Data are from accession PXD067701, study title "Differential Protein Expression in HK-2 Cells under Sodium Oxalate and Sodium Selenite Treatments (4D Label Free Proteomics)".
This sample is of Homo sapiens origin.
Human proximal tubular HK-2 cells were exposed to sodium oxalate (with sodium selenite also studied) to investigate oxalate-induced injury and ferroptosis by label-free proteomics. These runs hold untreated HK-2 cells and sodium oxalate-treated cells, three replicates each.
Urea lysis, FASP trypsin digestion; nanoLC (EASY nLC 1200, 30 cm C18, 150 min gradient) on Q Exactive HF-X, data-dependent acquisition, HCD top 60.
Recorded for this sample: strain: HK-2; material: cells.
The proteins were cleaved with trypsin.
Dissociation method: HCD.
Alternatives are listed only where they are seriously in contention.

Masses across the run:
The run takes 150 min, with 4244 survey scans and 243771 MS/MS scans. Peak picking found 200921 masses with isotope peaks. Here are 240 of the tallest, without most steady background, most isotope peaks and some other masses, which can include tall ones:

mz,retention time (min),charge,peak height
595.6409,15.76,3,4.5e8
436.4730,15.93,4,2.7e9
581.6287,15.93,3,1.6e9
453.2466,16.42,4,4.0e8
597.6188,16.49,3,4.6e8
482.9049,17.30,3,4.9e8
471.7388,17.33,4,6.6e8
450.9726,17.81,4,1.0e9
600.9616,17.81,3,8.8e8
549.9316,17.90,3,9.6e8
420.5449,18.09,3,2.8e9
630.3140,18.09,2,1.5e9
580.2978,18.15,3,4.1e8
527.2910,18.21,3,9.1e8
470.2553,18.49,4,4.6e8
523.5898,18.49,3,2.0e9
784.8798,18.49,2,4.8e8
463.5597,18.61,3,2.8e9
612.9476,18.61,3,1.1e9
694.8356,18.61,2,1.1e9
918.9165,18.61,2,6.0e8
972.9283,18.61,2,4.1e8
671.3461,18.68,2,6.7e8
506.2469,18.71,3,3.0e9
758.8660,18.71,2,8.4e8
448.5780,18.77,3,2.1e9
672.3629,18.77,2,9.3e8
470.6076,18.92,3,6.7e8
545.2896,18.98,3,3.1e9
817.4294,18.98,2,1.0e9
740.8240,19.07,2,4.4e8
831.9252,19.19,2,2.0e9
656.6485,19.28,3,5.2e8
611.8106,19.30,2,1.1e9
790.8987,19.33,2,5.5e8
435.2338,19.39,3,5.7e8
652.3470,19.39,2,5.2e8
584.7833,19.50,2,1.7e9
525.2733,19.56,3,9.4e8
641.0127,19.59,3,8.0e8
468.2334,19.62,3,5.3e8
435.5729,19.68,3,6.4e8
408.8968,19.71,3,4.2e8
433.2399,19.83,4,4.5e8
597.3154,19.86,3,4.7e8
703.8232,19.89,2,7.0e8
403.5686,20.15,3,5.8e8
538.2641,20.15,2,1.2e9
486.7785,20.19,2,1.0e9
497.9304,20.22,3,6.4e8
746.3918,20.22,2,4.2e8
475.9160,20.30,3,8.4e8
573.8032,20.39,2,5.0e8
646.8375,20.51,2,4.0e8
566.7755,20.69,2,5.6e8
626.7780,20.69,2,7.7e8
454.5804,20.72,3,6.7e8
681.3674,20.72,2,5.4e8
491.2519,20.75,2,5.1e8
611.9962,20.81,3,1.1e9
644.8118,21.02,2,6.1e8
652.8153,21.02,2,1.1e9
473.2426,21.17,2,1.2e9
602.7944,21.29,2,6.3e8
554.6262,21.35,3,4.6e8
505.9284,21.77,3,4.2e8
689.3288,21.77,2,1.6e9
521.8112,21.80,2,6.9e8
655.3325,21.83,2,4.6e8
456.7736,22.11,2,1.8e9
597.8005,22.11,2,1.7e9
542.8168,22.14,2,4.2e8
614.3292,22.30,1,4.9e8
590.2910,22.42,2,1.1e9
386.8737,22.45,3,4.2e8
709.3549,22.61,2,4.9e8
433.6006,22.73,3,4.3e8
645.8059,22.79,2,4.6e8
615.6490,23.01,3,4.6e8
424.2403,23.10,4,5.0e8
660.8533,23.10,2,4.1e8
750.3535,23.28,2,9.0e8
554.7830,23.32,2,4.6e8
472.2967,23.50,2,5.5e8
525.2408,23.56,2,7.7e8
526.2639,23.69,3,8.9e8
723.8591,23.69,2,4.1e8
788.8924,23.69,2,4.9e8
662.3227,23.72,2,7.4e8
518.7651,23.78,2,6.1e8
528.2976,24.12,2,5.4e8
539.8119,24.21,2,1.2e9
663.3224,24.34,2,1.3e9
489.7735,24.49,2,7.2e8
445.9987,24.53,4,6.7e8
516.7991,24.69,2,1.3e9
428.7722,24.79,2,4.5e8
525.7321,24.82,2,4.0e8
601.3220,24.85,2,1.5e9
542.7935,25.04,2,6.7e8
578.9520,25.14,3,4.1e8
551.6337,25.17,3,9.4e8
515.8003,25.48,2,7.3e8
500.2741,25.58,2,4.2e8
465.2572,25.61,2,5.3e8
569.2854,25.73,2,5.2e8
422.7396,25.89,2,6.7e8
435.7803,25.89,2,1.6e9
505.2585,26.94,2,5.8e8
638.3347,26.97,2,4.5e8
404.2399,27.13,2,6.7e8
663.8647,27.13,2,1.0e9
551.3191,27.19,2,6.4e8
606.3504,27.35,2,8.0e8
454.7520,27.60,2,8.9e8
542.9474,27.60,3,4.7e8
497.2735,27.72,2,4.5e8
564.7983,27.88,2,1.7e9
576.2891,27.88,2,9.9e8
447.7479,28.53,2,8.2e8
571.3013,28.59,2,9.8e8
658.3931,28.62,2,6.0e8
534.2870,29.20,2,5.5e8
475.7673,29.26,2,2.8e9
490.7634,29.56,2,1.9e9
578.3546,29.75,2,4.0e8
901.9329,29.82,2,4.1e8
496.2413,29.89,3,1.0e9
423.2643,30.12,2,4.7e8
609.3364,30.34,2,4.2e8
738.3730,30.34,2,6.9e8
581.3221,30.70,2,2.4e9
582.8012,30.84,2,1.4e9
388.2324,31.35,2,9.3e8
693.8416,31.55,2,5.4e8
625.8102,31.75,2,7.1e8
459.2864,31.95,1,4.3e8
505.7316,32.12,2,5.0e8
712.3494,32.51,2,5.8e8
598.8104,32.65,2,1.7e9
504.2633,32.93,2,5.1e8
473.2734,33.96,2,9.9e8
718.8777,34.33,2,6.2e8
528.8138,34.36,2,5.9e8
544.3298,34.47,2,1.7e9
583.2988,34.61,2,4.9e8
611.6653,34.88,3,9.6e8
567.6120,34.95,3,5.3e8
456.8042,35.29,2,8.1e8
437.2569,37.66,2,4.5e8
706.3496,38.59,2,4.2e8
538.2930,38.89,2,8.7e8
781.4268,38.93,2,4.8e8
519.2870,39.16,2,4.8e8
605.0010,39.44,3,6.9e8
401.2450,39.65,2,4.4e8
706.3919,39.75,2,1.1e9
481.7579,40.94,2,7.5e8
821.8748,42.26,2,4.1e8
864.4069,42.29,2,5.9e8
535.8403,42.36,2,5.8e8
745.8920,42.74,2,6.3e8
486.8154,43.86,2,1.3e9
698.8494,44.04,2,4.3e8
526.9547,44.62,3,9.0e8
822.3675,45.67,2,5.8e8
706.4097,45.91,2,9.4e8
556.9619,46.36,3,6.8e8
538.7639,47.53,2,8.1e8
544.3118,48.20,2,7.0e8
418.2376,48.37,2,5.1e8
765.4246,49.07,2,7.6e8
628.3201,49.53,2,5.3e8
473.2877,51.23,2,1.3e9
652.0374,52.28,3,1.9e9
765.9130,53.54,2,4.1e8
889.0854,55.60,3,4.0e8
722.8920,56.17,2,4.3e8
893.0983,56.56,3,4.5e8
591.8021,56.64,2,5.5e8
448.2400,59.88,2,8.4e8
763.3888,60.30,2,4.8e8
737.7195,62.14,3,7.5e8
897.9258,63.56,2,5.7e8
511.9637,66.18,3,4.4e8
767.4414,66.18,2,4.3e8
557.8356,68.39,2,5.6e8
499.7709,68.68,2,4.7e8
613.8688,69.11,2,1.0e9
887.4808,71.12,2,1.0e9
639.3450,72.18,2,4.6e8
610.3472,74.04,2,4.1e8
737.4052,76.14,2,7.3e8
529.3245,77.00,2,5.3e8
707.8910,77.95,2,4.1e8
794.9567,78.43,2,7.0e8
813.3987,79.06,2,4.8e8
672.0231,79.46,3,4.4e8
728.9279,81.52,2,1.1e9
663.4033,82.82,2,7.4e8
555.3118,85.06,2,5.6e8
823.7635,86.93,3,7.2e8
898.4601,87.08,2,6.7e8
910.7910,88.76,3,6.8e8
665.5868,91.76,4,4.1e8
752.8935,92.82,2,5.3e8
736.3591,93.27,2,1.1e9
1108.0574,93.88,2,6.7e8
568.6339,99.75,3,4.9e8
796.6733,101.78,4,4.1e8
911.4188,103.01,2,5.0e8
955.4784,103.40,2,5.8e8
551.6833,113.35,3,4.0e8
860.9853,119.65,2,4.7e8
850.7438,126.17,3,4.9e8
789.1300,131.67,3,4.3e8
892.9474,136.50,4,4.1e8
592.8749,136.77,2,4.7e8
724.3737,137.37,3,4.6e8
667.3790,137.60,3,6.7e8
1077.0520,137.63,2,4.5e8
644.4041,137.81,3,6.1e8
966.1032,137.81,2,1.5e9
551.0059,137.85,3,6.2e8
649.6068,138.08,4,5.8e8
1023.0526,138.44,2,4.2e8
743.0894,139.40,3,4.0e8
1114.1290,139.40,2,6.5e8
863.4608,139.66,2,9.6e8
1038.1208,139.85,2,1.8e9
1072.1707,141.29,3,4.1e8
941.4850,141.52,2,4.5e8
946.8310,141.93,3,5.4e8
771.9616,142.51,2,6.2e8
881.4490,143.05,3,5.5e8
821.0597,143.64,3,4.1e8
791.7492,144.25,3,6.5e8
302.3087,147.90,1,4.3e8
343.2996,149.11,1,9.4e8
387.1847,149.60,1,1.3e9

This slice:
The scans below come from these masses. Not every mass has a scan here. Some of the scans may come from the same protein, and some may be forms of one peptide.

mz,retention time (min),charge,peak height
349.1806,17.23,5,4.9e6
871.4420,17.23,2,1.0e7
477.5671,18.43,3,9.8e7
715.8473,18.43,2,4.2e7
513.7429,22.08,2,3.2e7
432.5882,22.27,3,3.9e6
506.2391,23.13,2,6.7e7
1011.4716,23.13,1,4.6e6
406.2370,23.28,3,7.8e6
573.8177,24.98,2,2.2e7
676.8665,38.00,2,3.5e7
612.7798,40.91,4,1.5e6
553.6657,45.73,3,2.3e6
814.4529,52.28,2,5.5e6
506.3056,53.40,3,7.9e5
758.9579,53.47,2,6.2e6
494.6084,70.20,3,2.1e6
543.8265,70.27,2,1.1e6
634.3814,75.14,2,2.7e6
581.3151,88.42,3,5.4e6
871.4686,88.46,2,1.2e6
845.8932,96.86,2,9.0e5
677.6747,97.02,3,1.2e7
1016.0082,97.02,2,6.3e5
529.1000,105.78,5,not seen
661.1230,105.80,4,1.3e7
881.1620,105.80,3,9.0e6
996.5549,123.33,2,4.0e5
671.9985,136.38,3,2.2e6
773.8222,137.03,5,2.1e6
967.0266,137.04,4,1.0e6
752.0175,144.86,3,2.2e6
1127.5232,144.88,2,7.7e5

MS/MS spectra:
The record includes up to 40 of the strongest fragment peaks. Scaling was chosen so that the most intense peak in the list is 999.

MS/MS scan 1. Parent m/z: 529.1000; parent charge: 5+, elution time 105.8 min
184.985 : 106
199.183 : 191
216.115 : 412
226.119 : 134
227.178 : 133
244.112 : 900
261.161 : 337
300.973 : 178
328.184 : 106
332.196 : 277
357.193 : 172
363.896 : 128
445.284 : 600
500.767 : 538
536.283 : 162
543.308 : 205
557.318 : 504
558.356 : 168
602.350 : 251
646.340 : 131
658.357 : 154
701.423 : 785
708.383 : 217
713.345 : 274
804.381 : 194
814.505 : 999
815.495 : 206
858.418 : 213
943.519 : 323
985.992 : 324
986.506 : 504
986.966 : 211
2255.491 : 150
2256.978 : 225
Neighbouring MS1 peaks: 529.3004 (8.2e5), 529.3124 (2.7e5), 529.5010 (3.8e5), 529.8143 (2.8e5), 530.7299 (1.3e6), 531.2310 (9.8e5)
Best match: AEIIHHLADLLTDQRDEILLANK [very likely]
Fragment matches:
| m/z | ion |
|---|---|
| 261.161 | y2 |
| 332.196 | y3 |
| 445.284 | y4 |
| 500.767 | b9(2+) |
| 557.318 | b10(2+) |
| 558.356 | y5 |
| 708.383 | y12(2+) |
| 985.992 | b17(2+) |

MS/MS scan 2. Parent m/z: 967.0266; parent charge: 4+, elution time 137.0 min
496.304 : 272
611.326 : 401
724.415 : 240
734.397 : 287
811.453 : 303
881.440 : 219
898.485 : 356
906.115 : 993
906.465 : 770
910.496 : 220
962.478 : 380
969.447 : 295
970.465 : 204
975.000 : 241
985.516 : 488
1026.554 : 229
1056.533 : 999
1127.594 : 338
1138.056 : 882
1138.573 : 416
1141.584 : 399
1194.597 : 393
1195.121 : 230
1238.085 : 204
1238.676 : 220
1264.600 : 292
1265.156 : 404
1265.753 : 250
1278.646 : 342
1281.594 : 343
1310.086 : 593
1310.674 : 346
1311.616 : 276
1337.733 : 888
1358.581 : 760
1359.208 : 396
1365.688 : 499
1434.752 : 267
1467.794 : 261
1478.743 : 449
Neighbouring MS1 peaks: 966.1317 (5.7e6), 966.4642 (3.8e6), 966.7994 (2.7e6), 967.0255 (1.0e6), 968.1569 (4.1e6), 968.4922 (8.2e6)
Best match: LDLQWSLEGHQLGVVSVDISHTLPIAASSSLDAHIR [very likely]
Fragment matches:
| m/z | ion |
|---|---|
| 496.304 | y4 |
| 724.415 | y6 |
| 811.453 | y7 |
| 898.485 | y8 |
| 985.516 | b8 |
| 1127.594 | y11 |
| 1337.733 | y13 |

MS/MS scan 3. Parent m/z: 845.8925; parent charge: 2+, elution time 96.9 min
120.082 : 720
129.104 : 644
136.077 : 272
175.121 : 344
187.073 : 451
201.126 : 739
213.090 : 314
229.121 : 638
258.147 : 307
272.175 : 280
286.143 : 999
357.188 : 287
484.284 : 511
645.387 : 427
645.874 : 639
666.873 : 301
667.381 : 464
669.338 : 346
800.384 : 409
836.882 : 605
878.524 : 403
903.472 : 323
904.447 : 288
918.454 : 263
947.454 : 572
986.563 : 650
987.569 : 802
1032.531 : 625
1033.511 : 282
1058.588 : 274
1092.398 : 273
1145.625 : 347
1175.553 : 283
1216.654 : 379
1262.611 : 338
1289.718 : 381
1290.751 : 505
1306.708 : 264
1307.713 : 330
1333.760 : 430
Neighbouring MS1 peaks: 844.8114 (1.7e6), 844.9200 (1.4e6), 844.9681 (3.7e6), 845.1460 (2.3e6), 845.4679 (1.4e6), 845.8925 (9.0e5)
Best match: QGNESDLFMSYFPR [near certain]
Fragment matches:
| m/z | ion |
|---|---|
| 120.082 | immonium F |
| 136.077 | immonium Y |
| 175.121 | y1 |
| 272.175 | y2 |
| 669.338 | y5 |
| 800.384 | y6 |
| 836.882 | precursor-H2O(2+) |
| 947.454 | y7 |
| 1175.553 | y9 |
| 1262.611 | y10 |

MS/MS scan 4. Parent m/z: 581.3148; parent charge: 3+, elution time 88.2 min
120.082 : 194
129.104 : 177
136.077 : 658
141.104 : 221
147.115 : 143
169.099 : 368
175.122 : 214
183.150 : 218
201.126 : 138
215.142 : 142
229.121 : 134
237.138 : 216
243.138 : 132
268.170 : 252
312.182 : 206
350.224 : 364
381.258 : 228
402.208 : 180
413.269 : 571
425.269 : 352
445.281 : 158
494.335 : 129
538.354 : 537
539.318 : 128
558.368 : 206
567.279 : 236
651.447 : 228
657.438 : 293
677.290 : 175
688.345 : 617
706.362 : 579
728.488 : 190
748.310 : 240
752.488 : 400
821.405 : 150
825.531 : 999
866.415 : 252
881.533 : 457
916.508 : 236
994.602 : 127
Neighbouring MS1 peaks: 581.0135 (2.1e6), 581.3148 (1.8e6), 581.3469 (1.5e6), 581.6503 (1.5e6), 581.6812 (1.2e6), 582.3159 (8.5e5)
Best match: YPAAC[Carbamidomethyl]NALETLLIHR [near certain]
Fragment matches:
| m/z | ion |
|---|---|
| 136.077 | immonium Y |
| 175.122 | y1 |
| 312.182 | y2 |
| 425.269 | y3 |
| 538.354 | y4 |
| 651.447 | y5 |
| 748.310 | b7 |
| 752.488 | y6 |
| 881.533 | y7 |

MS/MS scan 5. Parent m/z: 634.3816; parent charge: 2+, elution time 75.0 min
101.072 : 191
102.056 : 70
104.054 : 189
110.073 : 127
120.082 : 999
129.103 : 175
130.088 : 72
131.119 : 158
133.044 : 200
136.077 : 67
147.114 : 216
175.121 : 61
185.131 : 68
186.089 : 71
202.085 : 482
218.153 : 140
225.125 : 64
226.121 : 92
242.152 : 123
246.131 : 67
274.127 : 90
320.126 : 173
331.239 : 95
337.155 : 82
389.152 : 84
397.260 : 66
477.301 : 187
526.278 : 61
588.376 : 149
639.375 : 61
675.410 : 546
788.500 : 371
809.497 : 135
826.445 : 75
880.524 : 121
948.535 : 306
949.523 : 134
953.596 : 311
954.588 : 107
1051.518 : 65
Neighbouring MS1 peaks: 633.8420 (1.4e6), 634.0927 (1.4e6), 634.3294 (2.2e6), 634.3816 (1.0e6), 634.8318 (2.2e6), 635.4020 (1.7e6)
Best match: SNLPQLQNLIK [long shot]
Fragment matches:
| m/z | ion |
|---|---|
| 101.072 | immonium Q |
| 129.103 | y1-H2O |
| 130.088 | y1-NH3 |
| 147.114 | y1 |
| 202.085 | b2 |
| 477.301 | y8(2+) |
| 953.596 | y8 |

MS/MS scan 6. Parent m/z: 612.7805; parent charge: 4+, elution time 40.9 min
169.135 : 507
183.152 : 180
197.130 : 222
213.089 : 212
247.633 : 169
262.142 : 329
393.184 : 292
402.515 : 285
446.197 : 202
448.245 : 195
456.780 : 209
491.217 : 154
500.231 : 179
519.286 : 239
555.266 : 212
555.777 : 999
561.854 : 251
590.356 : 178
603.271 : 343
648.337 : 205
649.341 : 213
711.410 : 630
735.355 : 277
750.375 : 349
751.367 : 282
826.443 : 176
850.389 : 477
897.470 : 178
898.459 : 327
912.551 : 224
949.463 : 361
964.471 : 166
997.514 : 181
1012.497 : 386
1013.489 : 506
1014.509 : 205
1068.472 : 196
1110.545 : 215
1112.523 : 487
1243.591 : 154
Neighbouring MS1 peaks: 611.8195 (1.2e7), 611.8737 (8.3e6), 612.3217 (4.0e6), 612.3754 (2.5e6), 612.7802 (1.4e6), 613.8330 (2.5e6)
Best match: PVMGHSEGIC[Carbamidomethyl]HMYVDSEASVDK [very likely]
Fragment matches:
| m/z | ion |
|---|---|
| 169.135 | a2 |
| 197.130 | b2 |
| 262.142 | y2 |
| 402.515 | b11(3+) |
| 446.197 | b12(3+) |
| 448.245 | y4 |
| 519.286 | y5 |
| 603.271 | b11(2+) |
| 735.355 | y7 |
| 850.389 | y8 |
| 949.463 | y9 |
| 1068.472 | b10 |
| 1112.523 | y10 |

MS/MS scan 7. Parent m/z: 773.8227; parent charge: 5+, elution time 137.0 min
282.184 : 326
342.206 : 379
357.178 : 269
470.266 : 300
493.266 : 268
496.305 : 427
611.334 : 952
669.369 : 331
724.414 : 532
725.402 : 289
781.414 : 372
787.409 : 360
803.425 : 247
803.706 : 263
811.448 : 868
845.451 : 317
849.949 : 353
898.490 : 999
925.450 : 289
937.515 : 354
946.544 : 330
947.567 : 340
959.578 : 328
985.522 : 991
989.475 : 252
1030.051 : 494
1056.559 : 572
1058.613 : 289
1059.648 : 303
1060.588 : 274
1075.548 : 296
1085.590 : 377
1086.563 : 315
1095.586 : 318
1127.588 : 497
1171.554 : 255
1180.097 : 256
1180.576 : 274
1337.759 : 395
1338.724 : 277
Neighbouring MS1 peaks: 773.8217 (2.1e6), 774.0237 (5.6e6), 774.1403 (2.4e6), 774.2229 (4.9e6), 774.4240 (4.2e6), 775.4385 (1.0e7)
Same neutral mass as scan 2, at another charge and at about the same time. Shared peaks include scan 2's y4, y6, y7, y8, y11 and y13.
Best match: LDLQWSLEGHQLGVVSVDISHTLPIAASSSLDAHIR [very likely]
Fragment matches:
| m/z | ion |
|---|---|
| 282.184 | internal PIA |
| 342.206 | b3 |
| 357.178 | internal DLQ |
| 470.266 | b4 |
| 493.266 | y9(2+) |
| 496.305 | y4 |
| 611.334 | y5 |
| 669.369 | y13(2+) |
| 724.414 | y6 |
| 811.448 | y7 |
| 898.490 | y8 |
| 985.522 | y9 |
| 1056.559 | y10 |
| 1085.590 | b31(3+) |
| 1086.563 | y21-H2O(2+) |
| 1095.586 | y21(2+) |
| 1127.588 | y11 |
| 1337.759 | y13 |

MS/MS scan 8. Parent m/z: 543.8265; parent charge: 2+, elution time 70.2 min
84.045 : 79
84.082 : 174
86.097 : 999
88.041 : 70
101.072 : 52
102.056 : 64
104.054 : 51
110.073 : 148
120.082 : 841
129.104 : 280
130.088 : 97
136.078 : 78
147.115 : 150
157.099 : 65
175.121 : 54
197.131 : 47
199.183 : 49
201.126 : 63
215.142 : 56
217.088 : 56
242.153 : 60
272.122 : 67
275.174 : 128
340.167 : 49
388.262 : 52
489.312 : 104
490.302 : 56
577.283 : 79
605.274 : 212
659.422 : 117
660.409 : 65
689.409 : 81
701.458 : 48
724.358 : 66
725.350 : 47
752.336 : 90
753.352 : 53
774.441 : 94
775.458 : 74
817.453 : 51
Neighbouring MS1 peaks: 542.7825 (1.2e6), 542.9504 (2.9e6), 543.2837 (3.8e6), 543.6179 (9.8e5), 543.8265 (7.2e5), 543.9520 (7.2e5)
Best match: GVIQSVIGWK [likely]
Fragment matches:
| m/z | ion |
|---|---|
| 84.045 | immonium Q-NH3 |
| 84.082 | immonium K-NH3 |
| 86.097 | immonium L/I |
| 101.072 | immonium Q |
| 129.104 | a2 |
| 130.088 | y1-NH3 |
| 147.115 | y1 |
| 157.099 | b2 |
| 689.409 | y6 |
| 817.453 | y7 |

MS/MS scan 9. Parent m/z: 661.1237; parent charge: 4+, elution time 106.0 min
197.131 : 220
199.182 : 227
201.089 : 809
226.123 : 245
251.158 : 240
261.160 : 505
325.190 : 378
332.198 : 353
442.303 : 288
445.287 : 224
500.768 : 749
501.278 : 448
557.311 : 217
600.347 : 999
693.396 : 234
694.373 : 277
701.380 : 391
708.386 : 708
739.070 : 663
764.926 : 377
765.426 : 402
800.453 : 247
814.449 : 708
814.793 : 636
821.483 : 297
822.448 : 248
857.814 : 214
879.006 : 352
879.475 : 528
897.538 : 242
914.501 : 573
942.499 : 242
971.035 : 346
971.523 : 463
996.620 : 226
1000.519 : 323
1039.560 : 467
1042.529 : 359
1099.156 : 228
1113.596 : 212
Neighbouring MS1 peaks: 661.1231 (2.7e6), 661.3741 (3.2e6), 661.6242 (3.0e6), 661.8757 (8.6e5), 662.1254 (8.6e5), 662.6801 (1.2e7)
The same neutral mass as scan 1, in a different charge state and at about the same time. Recurring here: scan 1's b9(2+), b10(2+), y2, y3, y4 and y12(2+).
Best match: AEIIHHLADLLTDQRDEILLANK [near certain]
Fragment matches:
| m/z | ion |
|---|---|
| 201.089 | b2 |
| 261.160 | y2 |
| 332.198 | y3 |
| 445.287 | y4 |
| 500.768 | b9(2+) |
| 557.311 | b10(2+) |
| 600.347 | y10(2+) |
| 693.396 | y18(3+) |
| 701.380 | b6 |
| 708.386 | y12(2+) |
| 739.070 | y19(3+) |
| 764.926 | y13(2+) |
| 765.426 | y13(2+)+i |
| 814.449 | b7 |
| 821.483 | y14(2+) |
| 914.501 | y16(2+) |
| 971.035 | y17(2+) |
| 1000.519 | b9 |
| 1039.560 | y18(2+) |
| 1042.529 | b18(2+) |
| 1113.596 | b10 |

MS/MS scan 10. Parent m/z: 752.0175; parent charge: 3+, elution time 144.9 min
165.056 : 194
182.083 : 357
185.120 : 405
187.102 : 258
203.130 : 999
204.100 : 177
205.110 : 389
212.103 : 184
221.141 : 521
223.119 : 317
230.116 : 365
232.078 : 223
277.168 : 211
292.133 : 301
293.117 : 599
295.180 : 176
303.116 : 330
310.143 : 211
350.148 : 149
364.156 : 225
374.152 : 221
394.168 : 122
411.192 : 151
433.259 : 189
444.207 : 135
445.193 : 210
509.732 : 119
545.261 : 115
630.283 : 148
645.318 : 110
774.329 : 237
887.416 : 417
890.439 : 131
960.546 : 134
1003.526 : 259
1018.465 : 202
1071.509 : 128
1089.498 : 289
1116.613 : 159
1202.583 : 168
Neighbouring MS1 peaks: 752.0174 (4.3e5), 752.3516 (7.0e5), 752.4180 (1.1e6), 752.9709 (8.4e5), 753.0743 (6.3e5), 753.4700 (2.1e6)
Best match: AC[Carbamidomethyl]AAAGQSGLMALYEAMFTQY [near certain]
Fragment matches:
| m/z | ion |
|---|---|
| 182.083 | y1 |
| 232.078 | b2 |
| 292.133 | y2-H2O |
| 293.117 | y2-NH3 |
| 303.116 | b3 |
| 310.143 | y2 |
| 364.156 | internal YEA |
| 374.152 | b4 |
| 394.168 | y3-NH3 |
| 411.192 | y3 |
| 445.193 | b5 |
| 774.329 | b9 |
| 887.416 | b10 |
| 1018.465 | b11 |
| 1089.498 | b12 |
| 1202.583 | b13 |

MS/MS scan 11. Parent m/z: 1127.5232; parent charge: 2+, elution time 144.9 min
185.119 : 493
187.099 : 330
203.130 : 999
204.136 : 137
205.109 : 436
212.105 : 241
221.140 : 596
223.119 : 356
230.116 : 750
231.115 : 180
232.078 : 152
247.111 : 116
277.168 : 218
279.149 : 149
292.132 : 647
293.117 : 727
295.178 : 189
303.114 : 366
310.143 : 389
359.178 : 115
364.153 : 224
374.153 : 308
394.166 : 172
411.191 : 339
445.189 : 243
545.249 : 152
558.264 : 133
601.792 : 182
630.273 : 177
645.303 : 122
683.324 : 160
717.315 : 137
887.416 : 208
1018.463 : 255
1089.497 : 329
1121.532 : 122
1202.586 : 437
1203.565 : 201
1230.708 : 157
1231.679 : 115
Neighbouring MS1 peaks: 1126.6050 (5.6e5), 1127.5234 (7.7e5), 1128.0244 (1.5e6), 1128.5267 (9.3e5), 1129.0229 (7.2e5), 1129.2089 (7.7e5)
Same neutral mass as scan 10, at another charge and at about the same time. Shared peaks include that scan's b4, b5, b10, b11, b12, b13, y2 and y3.
Best match: AC[Carbamidomethyl]AAAGQSGLMALYEAMFTQY [near certain]
Fragment matches:
| m/z | ion |
|---|---|
| 232.078 | b2 |
| 292.132 | y2-H2O |
| 293.117 | y2-NH3 |
| 303.114 | b3 |
| 310.143 | y2 |
| 364.153 | internal YEA |
| 374.153 | b4 |
| 394.166 | y3-NH3 |
| 411.191 | y3 |
| 445.189 | b5 |
| 558.264 | y4 |
| 630.273 | b7 |
| 717.315 | b8 |
| 887.416 | b10 |
| 1018.463 | b11 |
| 1089.497 | b12 |
| 1202.586 | b13 |

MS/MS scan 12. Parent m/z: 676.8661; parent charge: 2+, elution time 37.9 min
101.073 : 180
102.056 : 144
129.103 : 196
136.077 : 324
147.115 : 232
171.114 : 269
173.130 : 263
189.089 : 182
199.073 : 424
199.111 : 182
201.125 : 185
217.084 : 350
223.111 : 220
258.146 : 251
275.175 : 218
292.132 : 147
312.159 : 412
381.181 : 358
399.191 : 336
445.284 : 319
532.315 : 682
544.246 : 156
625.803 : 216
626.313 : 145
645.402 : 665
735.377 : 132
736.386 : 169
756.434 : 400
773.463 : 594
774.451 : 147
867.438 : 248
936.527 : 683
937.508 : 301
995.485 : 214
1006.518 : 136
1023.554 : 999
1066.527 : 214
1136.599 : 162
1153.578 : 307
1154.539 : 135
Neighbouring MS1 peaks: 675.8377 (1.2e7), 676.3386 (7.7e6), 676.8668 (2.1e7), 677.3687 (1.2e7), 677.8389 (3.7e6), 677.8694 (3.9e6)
Best match: ESLSYQLSGLQK [near certain]
Fragment matches:
| m/z | ion |
|---|---|
| 101.073 | immonium Q |
| 102.056 | a1 |
| 129.103 | y1-H2O |
| 136.077 | immonium Y |
| 147.115 | y1 |
| 171.114 | internal GL |
| 173.130 | internal SL-CO |
| 189.089 | a2 |
| 199.073 | b2-H2O |
| 201.125 | internal SL |
| 217.084 | b2 |
| 258.146 | y2-NH3 |
| 275.175 | y2 |
| 292.132 | internal YQ |
| 312.159 | b3-H2O |
| 399.191 | b4-H2O |
| 445.284 | y4 |
| 532.315 | y5 |
| 645.402 | y6 |
| 756.434 | y7-NH3 |
| 773.463 | y7 |
| 936.527 | y8 |
| 1023.554 | y9 |

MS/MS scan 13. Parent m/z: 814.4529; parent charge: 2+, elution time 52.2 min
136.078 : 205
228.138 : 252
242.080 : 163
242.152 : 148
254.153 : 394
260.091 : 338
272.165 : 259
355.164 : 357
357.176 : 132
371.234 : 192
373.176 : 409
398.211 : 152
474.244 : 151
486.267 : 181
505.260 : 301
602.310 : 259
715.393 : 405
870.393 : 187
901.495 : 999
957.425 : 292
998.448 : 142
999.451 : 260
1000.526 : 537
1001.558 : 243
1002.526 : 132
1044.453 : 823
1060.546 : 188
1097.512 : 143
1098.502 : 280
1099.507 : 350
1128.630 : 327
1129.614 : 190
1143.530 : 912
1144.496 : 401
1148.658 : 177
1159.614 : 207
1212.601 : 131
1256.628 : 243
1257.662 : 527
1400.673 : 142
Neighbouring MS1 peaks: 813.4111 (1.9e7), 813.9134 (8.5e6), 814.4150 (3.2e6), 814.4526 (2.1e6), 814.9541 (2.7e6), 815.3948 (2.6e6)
Best match: ASIVEQVSVLQNQGR [near certain]
Fragment matches:
| m/z | ion |
|---|---|
| 254.153 | b3-H2O |
| 272.165 | b3 |
| 371.234 | b4 |
| 474.244 | y4 |
| 602.310 | y5 |
| 715.393 | y6 |
| 901.495 | y8 |
| 1128.630 | y10 |
| 1257.662 | y11 |

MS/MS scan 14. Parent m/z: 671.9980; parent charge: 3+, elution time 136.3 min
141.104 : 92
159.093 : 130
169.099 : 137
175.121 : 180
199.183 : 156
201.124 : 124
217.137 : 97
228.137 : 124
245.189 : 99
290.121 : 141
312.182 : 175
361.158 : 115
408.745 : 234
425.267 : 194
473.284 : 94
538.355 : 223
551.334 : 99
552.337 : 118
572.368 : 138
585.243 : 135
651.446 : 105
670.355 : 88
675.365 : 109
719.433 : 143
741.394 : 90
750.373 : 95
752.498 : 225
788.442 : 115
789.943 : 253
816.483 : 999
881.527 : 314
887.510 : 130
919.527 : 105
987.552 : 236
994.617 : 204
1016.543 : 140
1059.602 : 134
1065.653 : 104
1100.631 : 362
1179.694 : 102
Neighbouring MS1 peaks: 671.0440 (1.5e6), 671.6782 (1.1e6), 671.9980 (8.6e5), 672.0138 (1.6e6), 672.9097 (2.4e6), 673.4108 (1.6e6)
Relative to scan 4, this peptide measures about 272.05 Da heavier. Shared peaks include that scan's y1, y2, y3, y4, y5, y6 and y7.
Best match: C[Pyro-carbamidomethyl]EYPAAC[Carbamidomethyl]NALETLLIHR [likely]
Fragment matches:
| m/z | ion |
|---|---|
| 175.121 | y1 |
| 312.182 | y2 |
| 425.267 | y3 |
| 538.355 | y4 |
| 651.446 | y5 |
| 752.498 | y6 |
| 789.943 | y14(2+) |
| 881.527 | y7 |
| 994.617 | y8 |
| 1065.653 | y9 |
| 1179.694 | y10 |

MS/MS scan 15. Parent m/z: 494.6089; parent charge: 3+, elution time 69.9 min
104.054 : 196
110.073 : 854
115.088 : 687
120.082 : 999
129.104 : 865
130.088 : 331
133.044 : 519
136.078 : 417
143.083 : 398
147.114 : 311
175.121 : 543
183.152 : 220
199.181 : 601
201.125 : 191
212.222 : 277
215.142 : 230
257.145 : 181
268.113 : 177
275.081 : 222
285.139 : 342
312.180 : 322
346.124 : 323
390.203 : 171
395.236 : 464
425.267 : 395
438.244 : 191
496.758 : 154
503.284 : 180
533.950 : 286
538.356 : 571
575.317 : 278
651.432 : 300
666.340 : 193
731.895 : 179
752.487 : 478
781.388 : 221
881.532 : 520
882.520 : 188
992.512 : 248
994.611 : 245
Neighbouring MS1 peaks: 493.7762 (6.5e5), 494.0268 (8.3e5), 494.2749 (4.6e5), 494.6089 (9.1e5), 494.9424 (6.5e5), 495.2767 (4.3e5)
Relative to scan 4, the neutral mass is about 260.12 Da lighter. Recurring here: scan 4's y1, y2, y3, y4, y5, y6 and y7.
Best match: AAC[Carbamidomethyl]NALETLLIHR [near certain]
Fragment matches:
| m/z | ion |
|---|---|
| 110.073 | immonium H |
| 115.088 | a2 |
| 133.044 | immonium C(cam) |
| 143.083 | b2 |
| 175.121 | y1 |
| 312.180 | y2 |
| 346.124 | internal AC[Carbamidomethyl]N |
| 425.267 | y3 |
| 538.356 | y4 |
| 651.432 | y5 |
| 752.487 | y6 |
| 881.532 | y7 |
| 994.611 | y8 |

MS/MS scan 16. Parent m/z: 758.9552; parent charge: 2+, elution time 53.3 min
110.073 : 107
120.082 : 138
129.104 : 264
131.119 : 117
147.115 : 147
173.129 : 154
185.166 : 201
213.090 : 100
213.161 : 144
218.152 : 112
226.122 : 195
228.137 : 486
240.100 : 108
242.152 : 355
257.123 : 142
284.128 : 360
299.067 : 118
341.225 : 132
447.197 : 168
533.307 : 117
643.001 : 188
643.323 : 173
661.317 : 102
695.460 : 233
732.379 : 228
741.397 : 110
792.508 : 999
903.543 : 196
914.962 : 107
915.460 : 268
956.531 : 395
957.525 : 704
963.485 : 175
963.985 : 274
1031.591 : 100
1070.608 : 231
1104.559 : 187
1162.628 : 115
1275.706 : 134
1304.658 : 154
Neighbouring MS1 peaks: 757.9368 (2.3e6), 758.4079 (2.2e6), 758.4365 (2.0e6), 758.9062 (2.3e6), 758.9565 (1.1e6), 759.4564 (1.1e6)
Best match: INLQQQPPPLQIK [very likely]
Fragment matches:
| m/z | ion |
|---|---|
| 129.104 | y1-H2O |
| 147.115 | y1 |
| 228.137 | b2 |
| 533.307 | internal PPPLQ |
| 792.508 | y7 |
| 903.543 | y8-NH3 |
| 1031.591 | y9-NH3 |

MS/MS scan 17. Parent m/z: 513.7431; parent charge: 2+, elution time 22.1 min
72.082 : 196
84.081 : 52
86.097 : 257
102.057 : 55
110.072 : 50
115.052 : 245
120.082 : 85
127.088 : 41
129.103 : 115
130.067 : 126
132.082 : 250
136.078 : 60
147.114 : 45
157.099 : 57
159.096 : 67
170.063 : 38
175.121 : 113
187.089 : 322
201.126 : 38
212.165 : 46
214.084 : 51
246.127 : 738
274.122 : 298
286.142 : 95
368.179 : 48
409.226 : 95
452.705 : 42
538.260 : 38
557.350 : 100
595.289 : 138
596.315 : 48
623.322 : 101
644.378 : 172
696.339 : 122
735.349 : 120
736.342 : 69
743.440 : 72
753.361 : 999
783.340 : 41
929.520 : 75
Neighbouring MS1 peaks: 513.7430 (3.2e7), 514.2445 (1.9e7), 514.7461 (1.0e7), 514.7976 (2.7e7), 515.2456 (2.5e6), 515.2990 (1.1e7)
Best match: SWGTGESFR [near certain]
Fragment matches:
| m/z | ion |
|---|---|
| 102.057 | immonium E |
| 120.082 | immonium F |
| 159.096 | immonium W |
| 175.121 | y1 |
| 246.127 | a2 |
| 274.122 | b2 |
| 368.179 | y7-H2O(2+) |
| 409.226 | y3 |
| 595.289 | y5 |
| 696.339 | y6 |
| 735.349 | y7-H2O |
| 753.361 | y7 |

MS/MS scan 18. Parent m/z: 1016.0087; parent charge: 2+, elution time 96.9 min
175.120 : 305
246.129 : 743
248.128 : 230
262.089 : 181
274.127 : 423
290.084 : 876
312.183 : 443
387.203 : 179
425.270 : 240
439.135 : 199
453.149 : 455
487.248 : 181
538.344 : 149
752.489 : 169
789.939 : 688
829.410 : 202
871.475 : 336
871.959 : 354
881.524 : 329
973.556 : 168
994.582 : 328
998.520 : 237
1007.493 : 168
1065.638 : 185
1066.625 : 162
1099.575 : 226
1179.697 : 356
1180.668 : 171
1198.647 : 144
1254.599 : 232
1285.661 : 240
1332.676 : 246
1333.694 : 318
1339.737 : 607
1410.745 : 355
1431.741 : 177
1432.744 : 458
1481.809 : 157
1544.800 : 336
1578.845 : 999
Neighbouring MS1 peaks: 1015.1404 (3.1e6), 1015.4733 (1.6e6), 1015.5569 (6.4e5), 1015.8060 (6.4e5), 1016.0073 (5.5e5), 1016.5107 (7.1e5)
Compared with scan 4, the neutral mass is about 289.08 Da heavier. The peaks in common include scan 4's y1, y2, y3, y4, y6 and y7.
Best match: C[Carbamidomethyl]EYPAAC[Carbamidomethyl]NALETLLIHR [near certain]
Fragment matches:
| m/z | ion |
|---|---|
| 175.120 | y1 |
| 262.089 | a2 |
| 290.084 | b2 |
| 312.183 | y2 |
| 425.270 | y3 |
| 453.149 | b3 |
| 538.344 | y4 |
| 752.489 | y6 |
| 789.939 | y14(2+) |
| 871.475 | y15(2+) |
| 881.524 | y7 |
| 1007.493 | precursor-NH3(2+) |
| 1065.638 | y9 |
| 1179.697 | y10 |
| 1339.737 | y11 |
| 1410.745 | y12 |
| 1481.809 | y13 |
| 1578.845 | y14 |

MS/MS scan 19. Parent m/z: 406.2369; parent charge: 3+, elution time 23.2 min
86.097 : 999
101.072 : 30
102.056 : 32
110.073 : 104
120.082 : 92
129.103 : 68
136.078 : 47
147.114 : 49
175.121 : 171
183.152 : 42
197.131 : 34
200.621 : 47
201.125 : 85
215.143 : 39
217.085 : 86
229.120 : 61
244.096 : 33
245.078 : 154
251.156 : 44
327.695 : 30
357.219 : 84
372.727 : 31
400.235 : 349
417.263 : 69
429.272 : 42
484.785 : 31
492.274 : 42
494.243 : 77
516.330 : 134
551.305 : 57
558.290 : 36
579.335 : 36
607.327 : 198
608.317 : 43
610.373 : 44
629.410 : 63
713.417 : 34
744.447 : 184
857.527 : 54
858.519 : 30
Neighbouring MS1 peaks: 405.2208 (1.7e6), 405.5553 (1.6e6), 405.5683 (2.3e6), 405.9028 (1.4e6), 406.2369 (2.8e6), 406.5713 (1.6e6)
Best match: LHENLPIPQR [toss-up]
Fragment matches:
| m/z | ion |
|---|---|
| 86.097 | immonium L/I |
| 101.072 | immonium Q |
| 102.056 | immonium E |
| 110.073 | immonium H |
| 175.121 | y1 |
| 200.621 | y3(2+) |
| 244.096 | internal EN |
| 251.156 | b2 |
| 400.235 | y3 |
| 494.243 | b4 |
| 579.335 | a5 |
| 607.327 | b5 |
| 610.373 | y5 |

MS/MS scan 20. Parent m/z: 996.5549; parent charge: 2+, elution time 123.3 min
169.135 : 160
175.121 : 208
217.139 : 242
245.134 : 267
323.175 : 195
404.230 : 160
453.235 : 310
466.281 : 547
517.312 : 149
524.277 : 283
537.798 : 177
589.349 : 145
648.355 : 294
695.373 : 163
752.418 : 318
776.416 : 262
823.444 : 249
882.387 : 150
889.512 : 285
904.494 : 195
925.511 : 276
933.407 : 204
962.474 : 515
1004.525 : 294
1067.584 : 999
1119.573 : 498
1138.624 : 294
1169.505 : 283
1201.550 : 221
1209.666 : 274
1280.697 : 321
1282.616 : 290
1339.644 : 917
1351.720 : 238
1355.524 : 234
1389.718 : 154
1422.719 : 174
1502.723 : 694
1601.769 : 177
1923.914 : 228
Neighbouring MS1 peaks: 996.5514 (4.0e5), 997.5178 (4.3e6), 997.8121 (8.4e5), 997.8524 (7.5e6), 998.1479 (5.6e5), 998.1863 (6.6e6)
Best match: SVLQAAAAAAAAASMQLPPPR [very likely]
Fragment matches:
| m/z | ion |
|---|---|
| 175.121 | y1 |
| 466.281 | y4 |
| 695.373 | b8-NH3 |
| 925.511 | b11 |
| 1067.584 | b13 |
| 1138.624 | y11 |
| 1209.666 | y12 |
| 1280.697 | y13 |
| 1351.720 | y14 |

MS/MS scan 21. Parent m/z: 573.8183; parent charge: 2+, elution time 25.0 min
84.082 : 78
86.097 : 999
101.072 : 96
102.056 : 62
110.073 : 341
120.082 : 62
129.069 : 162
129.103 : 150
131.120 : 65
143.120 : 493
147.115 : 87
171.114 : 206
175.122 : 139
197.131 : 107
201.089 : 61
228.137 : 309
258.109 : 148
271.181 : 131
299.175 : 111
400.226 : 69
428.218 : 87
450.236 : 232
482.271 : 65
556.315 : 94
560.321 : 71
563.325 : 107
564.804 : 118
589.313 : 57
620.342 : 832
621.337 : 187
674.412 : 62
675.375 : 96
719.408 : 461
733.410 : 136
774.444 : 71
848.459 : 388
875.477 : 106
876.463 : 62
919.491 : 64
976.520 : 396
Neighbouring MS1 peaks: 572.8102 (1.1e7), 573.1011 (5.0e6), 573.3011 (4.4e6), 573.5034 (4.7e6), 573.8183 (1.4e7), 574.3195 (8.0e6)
Best match: GLGAEVGISTSR [near certain]
Fragment matches:
| m/z | ion |
|---|---|
| 86.097 | immonium L/I |
| 101.072 | internal GA-CO |
| 102.056 | immonium E |
| 129.069 | internal GA |
| 143.120 | a2 |
| 171.114 | b2 |
| 175.122 | y1 |
| 201.089 | internal AE |
| 228.137 | b3 |
| 271.181 | a4 |
| 299.175 | b4 |
| 400.226 | a5 |
| 428.218 | b5 |
| 450.236 | y4 |
| 563.325 | y5 |
| 564.804 | precursor-H2O(2+) |
| 620.342 | y6 |
| 719.408 | y7 |
| 848.459 | y8 |
| 919.491 | y9 |
| 976.520 | y10 |

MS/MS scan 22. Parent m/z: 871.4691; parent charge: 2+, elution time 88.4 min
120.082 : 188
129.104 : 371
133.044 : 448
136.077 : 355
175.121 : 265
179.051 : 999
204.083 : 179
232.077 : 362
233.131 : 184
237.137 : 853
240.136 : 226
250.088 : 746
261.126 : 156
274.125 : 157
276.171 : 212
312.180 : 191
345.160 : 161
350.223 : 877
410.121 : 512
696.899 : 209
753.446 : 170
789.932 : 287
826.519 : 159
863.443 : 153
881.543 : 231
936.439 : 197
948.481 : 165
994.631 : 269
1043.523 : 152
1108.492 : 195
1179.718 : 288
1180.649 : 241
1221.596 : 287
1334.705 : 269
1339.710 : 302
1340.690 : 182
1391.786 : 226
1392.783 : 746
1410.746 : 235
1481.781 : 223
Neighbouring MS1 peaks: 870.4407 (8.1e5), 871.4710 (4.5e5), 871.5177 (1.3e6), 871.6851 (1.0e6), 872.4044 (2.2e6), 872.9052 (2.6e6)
Relative to scan 18, this peptide measures about 289.08 Da lighter. Recurring here: scan 18's y1, y2, y11, y12, y13 and y14(2+).
Best match: YPAAC[Carbamidomethyl]NALETLLIHR [very likely]
Fragment matches:
| m/z | ion |
|---|---|
| 133.044 | immonium C(cam) |
| 136.077 | immonium Y |
| 175.121 | y1 |
| 233.131 | a2 |
| 261.126 | b2 |
| 312.180 | y2 |
| 789.932 | y14(2+) |
| 1339.710 | y11 |
| 1410.746 | y12 |
| 1481.781 | y13 |

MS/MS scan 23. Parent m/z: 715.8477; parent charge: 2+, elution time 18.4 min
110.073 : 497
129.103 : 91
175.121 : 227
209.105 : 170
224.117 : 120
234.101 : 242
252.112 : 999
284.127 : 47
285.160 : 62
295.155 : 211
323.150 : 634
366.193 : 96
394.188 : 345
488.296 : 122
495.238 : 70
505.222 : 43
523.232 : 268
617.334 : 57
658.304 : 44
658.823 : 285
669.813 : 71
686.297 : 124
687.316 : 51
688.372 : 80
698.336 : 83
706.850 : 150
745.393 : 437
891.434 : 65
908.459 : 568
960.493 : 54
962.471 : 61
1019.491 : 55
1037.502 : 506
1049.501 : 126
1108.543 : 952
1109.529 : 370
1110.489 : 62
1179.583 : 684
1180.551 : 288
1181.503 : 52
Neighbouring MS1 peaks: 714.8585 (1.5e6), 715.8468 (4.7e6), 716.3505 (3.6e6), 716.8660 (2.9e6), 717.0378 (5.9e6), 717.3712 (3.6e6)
Best match: GGHAAEYGAEALER [near certain]
Fragment matches:
| m/z | ion |
|---|---|
| 110.073 | immonium H |
| 175.121 | y1 |
| 209.105 | internal HA |
| 224.117 | a3 |
| 234.101 | b3-H2O |
| 252.112 | b3 |
| 295.155 | a4 |
| 323.150 | b4 |
| 366.193 | a5 |
| 394.188 | b5 |
| 495.238 | a6 |
| 505.222 | b6-H2O |
| 523.232 | b6 |
| 617.334 | y5 |
| 658.304 | a7 |
| 658.823 | y12(2+) |
| 686.297 | b7 |
| 688.372 | y6 |
| 745.393 | y7 |
| 891.434 | y8-NH3 |
| 908.459 | y8 |
| 1019.491 | y9-H2O |
| 1037.502 | y9 |
| 1108.543 | y10 |
| 1179.583 | y11 |

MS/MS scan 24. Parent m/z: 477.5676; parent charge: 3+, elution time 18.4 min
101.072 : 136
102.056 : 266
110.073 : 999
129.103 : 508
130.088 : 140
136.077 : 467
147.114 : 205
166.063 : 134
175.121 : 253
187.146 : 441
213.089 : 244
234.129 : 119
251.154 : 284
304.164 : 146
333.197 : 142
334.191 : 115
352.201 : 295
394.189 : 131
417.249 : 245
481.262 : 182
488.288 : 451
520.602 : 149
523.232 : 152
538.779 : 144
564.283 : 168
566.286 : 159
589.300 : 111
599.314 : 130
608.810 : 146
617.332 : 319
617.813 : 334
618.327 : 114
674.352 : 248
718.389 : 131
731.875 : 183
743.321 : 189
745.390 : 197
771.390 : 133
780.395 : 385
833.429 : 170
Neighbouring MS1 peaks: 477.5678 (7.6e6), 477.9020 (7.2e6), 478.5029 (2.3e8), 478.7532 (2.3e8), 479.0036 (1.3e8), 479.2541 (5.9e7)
The same neutral mass as scan 23, in a different charge state and at about the same time. Shared peaks include that scan's b5, b6, y1, y5 and y7.
Best match: GGHAAEYGAEALER [near certain]
Fragment matches:
| m/z | ion |
|---|---|
| 102.056 | immonium E |
| 110.073 | immonium H |
| 136.077 | immonium Y |
| 175.121 | y1 |
| 304.164 | y2 |
| 394.189 | b5 |
| 417.249 | y3 |
| 488.288 | y4 |
| 523.232 | b6 |
| 599.314 | y5-H2O |
| 617.332 | y5 |
| 743.321 | b8 |
| 745.390 | y7 |

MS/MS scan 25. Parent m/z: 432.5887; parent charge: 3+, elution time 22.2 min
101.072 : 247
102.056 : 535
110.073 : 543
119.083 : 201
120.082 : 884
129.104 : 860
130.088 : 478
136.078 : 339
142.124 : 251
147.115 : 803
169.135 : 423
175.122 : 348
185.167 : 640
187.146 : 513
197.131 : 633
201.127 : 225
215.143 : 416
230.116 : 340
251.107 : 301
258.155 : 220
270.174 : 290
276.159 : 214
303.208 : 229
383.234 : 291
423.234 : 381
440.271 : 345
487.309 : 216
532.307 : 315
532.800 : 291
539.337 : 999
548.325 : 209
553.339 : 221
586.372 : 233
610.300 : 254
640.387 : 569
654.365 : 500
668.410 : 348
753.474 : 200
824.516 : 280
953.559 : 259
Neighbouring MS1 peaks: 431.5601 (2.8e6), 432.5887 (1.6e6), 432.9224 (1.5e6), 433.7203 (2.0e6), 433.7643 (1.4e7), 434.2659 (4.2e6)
Best match: LTQEALSIHGVK [near certain]
Fragment matches:
| m/z | ion |
|---|---|
| 101.072 | immonium Q |
| 102.056 | immonium E |
| 110.073 | immonium H |
| 129.104 | y1-H2O |
| 130.088 | y1-NH3 |
| 147.115 | y1 |
| 187.146 | a2 |
| 197.131 | b2-H2O |
| 215.143 | b2 |
| 303.208 | y3 |
| 440.271 | y4 |
| 532.307 | y10-H2O(2+) |
| 532.800 | y10-NH3(2+) |
| 640.387 | y6 |
| 753.474 | y7 |
| 824.516 | y8 |
| 953.559 | y9 |

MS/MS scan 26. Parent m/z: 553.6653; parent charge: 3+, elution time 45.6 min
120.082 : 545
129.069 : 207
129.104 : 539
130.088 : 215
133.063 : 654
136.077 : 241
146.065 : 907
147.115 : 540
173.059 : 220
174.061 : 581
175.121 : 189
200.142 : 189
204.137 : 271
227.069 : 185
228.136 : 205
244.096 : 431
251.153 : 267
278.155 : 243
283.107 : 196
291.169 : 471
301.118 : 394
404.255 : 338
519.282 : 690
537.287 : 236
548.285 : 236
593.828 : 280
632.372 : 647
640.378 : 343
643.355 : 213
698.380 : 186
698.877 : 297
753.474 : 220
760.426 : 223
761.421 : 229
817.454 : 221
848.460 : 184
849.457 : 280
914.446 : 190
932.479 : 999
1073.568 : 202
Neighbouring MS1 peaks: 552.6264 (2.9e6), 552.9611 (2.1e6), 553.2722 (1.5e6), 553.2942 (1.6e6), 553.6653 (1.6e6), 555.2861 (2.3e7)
Compared with scan 25, this peptide measures about 363.23 Da heavier. Shared peaks include scan 25's y1, y6 and y7.
Best match: LHLLTQEALSIHGVK [toss-up]
Fragment matches:
| m/z | ion |
|---|---|
| 129.104 | y1-H2O |
| 130.088 | y1-NH3 |
| 147.115 | y1 |
| 251.153 | b2 |
| 640.378 | y6 |
| 698.380 | b13-H2O(2+) |
| 698.877 | b13-NH3(2+) |
| 753.474 | y7 |
| 817.454 | b7-H2O |

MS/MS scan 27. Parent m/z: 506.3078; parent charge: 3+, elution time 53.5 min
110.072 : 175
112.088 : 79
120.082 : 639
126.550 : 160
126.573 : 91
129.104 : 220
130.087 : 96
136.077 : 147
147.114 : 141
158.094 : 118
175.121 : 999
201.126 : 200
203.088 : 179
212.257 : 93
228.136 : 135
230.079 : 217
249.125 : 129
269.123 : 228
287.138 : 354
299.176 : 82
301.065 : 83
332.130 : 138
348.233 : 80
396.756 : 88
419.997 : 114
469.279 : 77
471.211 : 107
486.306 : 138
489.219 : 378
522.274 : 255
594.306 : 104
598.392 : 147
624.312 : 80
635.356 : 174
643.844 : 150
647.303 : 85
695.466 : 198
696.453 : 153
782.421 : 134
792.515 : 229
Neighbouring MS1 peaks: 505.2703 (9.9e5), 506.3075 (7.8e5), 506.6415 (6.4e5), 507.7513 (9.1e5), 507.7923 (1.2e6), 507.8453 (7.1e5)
The same neutral mass as scan 16, in a different charge state and at about the same time. Shared peaks include scan 16's b2, y1 and y7.
Best match: INLQQQPPPLQIK [very likely]
Fragment matches:
| m/z | ion |
|---|---|
| 129.104 | y1-H2O |
| 130.087 | y1-NH3 |
| 147.114 | y1 |
| 228.136 | b2 |
| 348.233 | y6(2+) |
| 396.756 | y7(2+) |
| 469.279 | b4 |
| 598.392 | y5 |
| 792.515 | y7 |

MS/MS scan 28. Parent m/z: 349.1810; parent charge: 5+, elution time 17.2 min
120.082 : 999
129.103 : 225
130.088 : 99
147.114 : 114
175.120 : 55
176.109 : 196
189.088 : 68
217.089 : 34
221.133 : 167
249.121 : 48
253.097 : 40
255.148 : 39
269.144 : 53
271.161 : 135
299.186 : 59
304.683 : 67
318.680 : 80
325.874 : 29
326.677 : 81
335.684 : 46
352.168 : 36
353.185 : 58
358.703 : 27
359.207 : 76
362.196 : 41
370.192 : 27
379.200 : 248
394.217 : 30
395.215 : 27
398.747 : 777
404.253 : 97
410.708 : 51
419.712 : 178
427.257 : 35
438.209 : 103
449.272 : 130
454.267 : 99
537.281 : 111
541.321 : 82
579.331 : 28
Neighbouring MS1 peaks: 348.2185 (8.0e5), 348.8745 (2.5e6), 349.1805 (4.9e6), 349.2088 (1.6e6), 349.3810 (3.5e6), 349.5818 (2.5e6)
Best match: GKDHVVSDFSEHGSLK [near certain]
Fragment matches:
| m/z | ion |
|---|---|
| 120.082 | immonium F |
| 129.103 | y1-H2O |
| 130.088 | y1-NH3 |
| 147.114 | y1 |
| 253.097 | internal DH |
| 269.144 | b5(2+) |
| 271.161 | y5(2+) |
| 318.680 | b6(2+) |
| 326.677 | y6-H2O(2+) |
| 335.684 | y6(2+) |
| 353.185 | b7-H2O(2+) |
| 362.196 | b7(2+) |
| 370.192 | y7-H2O(2+) |
| 379.200 | y7(2+) |
| 404.253 | y4 |
| 410.708 | b8-H2O(2+) |
| 419.712 | b8(2+) |
| 438.209 | b4 |
| 537.281 | b5 |
| 541.321 | y5 |

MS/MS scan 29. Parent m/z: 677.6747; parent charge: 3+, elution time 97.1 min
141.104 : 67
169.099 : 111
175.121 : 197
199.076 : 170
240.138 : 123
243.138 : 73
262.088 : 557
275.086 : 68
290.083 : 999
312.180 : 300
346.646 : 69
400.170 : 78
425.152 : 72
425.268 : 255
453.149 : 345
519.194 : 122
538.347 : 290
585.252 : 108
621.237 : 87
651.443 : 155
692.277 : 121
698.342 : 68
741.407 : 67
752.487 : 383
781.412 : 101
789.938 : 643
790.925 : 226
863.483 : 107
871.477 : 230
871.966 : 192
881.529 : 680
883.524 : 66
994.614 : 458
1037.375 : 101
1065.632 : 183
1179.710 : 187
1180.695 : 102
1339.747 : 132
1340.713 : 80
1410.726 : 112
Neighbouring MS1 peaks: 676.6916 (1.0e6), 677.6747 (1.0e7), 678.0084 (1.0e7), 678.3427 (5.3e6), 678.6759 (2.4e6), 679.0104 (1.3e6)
Same neutral mass as scan 18, at another charge and at about the same time. The peaks in common include scan 18's y3, y4, y6, y7, y10, y11, y14(2+) and y15(2+).
Best match: C[Carbamidomethyl]EYPAAC[Carbamidomethyl]NALETLLIHR [near certain]
Fragment matches:
| m/z | ion |
|---|---|
| 141.104 | internal PA-CO |
| 169.099 | internal PA |
| 175.121 | y1 |
| 240.138 | internal PAA |
| 243.138 | internal LE |
| 262.088 | a2 |
| 275.086 | internal C[Carbamidomethyl]N |
| 290.083 | b2 |
| 312.180 | y2 |
| 400.170 | internal PAAC[Carbamidomethyl] |
| 425.152 | a3 |
| 425.268 | y3 |
| 453.149 | b3 |
| 538.347 | y4 |
| 585.252 | internal PAAC[Carbamidomethyl]NA |
| 621.237 | b5 |
| 651.443 | y5 |
| 692.277 | b6 |
| 741.407 | y13(2+) |
| 752.487 | y6 |
| 781.412 | y14-NH3(2+) |
| 789.938 | y14(2+) |
| 871.477 | y15(2+) |
| 881.529 | y7 |
| 994.614 | y8 |
| 1037.375 | b9 |
| 1179.710 | y10 |
| 1339.747 | y11 |

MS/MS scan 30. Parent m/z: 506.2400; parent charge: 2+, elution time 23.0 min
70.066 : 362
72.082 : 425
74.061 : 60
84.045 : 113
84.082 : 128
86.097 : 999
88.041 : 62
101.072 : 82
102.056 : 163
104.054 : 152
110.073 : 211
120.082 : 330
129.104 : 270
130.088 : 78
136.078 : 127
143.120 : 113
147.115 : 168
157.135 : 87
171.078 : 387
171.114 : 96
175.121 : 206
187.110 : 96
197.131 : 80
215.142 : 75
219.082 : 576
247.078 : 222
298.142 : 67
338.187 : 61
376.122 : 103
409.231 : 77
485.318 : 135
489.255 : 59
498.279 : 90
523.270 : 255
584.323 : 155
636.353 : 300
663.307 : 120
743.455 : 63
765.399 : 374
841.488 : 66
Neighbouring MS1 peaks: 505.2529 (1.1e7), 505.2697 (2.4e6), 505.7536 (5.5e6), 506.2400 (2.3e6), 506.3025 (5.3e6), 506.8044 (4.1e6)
Best match: DMEINAYR [near certain]
Fragment matches:
| m/z | ion |
|---|---|
| 84.045 | immonium E-H2O |
| 86.097 | immonium L/I |
| 88.041 | a1 |
| 102.056 | immonium E |
| 104.054 | immonium M |
| 136.078 | immonium Y |
| 175.121 | y1 |
| 219.082 | a2 |
| 247.078 | b2 |
| 338.187 | y2 |
| 376.122 | b3 |
| 523.270 | y4 |
| 636.353 | y5 |
| 765.399 | y6 |

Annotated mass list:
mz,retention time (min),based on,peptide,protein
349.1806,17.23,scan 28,GKDHVVSDFSEHGSLK,ALDH18A1
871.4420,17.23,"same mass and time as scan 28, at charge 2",GKDHVVSDFSEHGSLK,ALDH18A1
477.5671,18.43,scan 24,GGHAAEYGAEALER,"HBA of Bos taurus (or a close relative), a contaminant"
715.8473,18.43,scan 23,GGHAAEYGAEALER,"HBA of Bos taurus (or a close relative), a contaminant"
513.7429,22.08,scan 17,SWGTGESFR,LMNB2
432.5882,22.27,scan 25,LTQEALSIHGVK,ALDH18A1
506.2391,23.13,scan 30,DMEINAYR,LMNB2
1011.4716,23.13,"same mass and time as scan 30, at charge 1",DMEINAYR,LMNB2
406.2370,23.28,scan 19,LHENLPIPQR (uncertain),"ALDH18A1, if the peptide is right"
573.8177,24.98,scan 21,GLGAEVGISTSR,ALDH18A1
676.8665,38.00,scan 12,ESLSYQLSGLQK,LMNB2
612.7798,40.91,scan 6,PVMGHSEGIC[Carbamidomethyl]HMYVDSEASVDK,ALDH18A1
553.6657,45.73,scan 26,LHLLTQEALSIHGVK (uncertain),"ALDH18A1, if the peptide is right"
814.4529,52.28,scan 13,ASIVEQVSVLQNQGR,ALDH18A1
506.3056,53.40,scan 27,INLQQQPPPLQIK,TOX4
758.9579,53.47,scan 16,INLQQQPPPLQIK,TOX4
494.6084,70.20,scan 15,AAC[Carbamidomethyl]NALETLLIHR,ALDH18A1
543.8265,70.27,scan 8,GVIQSVIGWK (uncertain),"CDS2, if the peptide is right"
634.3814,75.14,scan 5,SNLPQLQNLIK (only a guess),"SDAD1, if the peptide is right"
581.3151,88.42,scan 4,YPAAC[Carbamidomethyl]NALETLLIHR,ALDH18A1
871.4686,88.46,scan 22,YPAAC[Carbamidomethyl]NALETLLIHR,ALDH18A1
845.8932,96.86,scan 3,QGNESDLFMSYFPR,CAPG
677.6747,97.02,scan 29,C[Carbamidomethyl]EYPAAC[Carbamidomethyl]NALETLLIHR,ALDH18A1
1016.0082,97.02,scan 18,C[Carbamidomethyl]EYPAAC[Carbamidomethyl]NALETLLIHR,ALDH18A1
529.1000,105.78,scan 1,AEIIHHLADLLTDQRDEILLANK,ALDH18A1
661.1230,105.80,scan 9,AEIIHHLADLLTDQRDEILLANK,ALDH18A1
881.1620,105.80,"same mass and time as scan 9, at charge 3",AEIIHHLADLLTDQRDEILLANK,ALDH18A1
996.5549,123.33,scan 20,SVLQAAAAAAAAASMQLPPPR,TOX4
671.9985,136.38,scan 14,C[Pyro-carbamidomethyl]EYPAAC[Carbamidomethyl]NALETLLIHR (uncertain),"ALDH18A1, if the peptide is right"
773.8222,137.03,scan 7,LDLQWSLEGHQLGVVSVDISHTLPIAASSSLDAHIR,SKIC8
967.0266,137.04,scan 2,LDLQWSLEGHQLGVVSVDISHTLPIAASSSLDAHIR,SKIC8
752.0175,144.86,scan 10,AC[Carbamidomethyl]AAAGQSGLMALYEAMFTQY,ALDH18A1
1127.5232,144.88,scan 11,AC[Carbamidomethyl]AAAGQSGLMALYEAMFTQY,ALDH18A1

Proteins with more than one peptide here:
- Scans 1, 4, 6, 9, 10, 11, 13, 15, 18, 21, 22, 25, 28 and 29: 10 peptides of Delta-1-pyrroline-5-carboxylate synthase (ALDH18A1, P54886). These scans cover residues 96-110, 160-180, 386-408, 519-530, 575-596, 606-622, 734-745 and 766-781 of its 795 residues. Scans 14, 19 and 26 may belong here too.
- Scans 12, 17 and 30: 3 peptides of Lamin-B2 (LMNB2, Q03252). These scans cover residues 315-326, 385-392 and 553-561 of its 620 residues.
- Scans 16, 20 and 27: 2 peptides of TOX high mobility group box family member 4 (TOX4, O94842). These scans cover residues 422-442 and 482-494 of its 621 residues.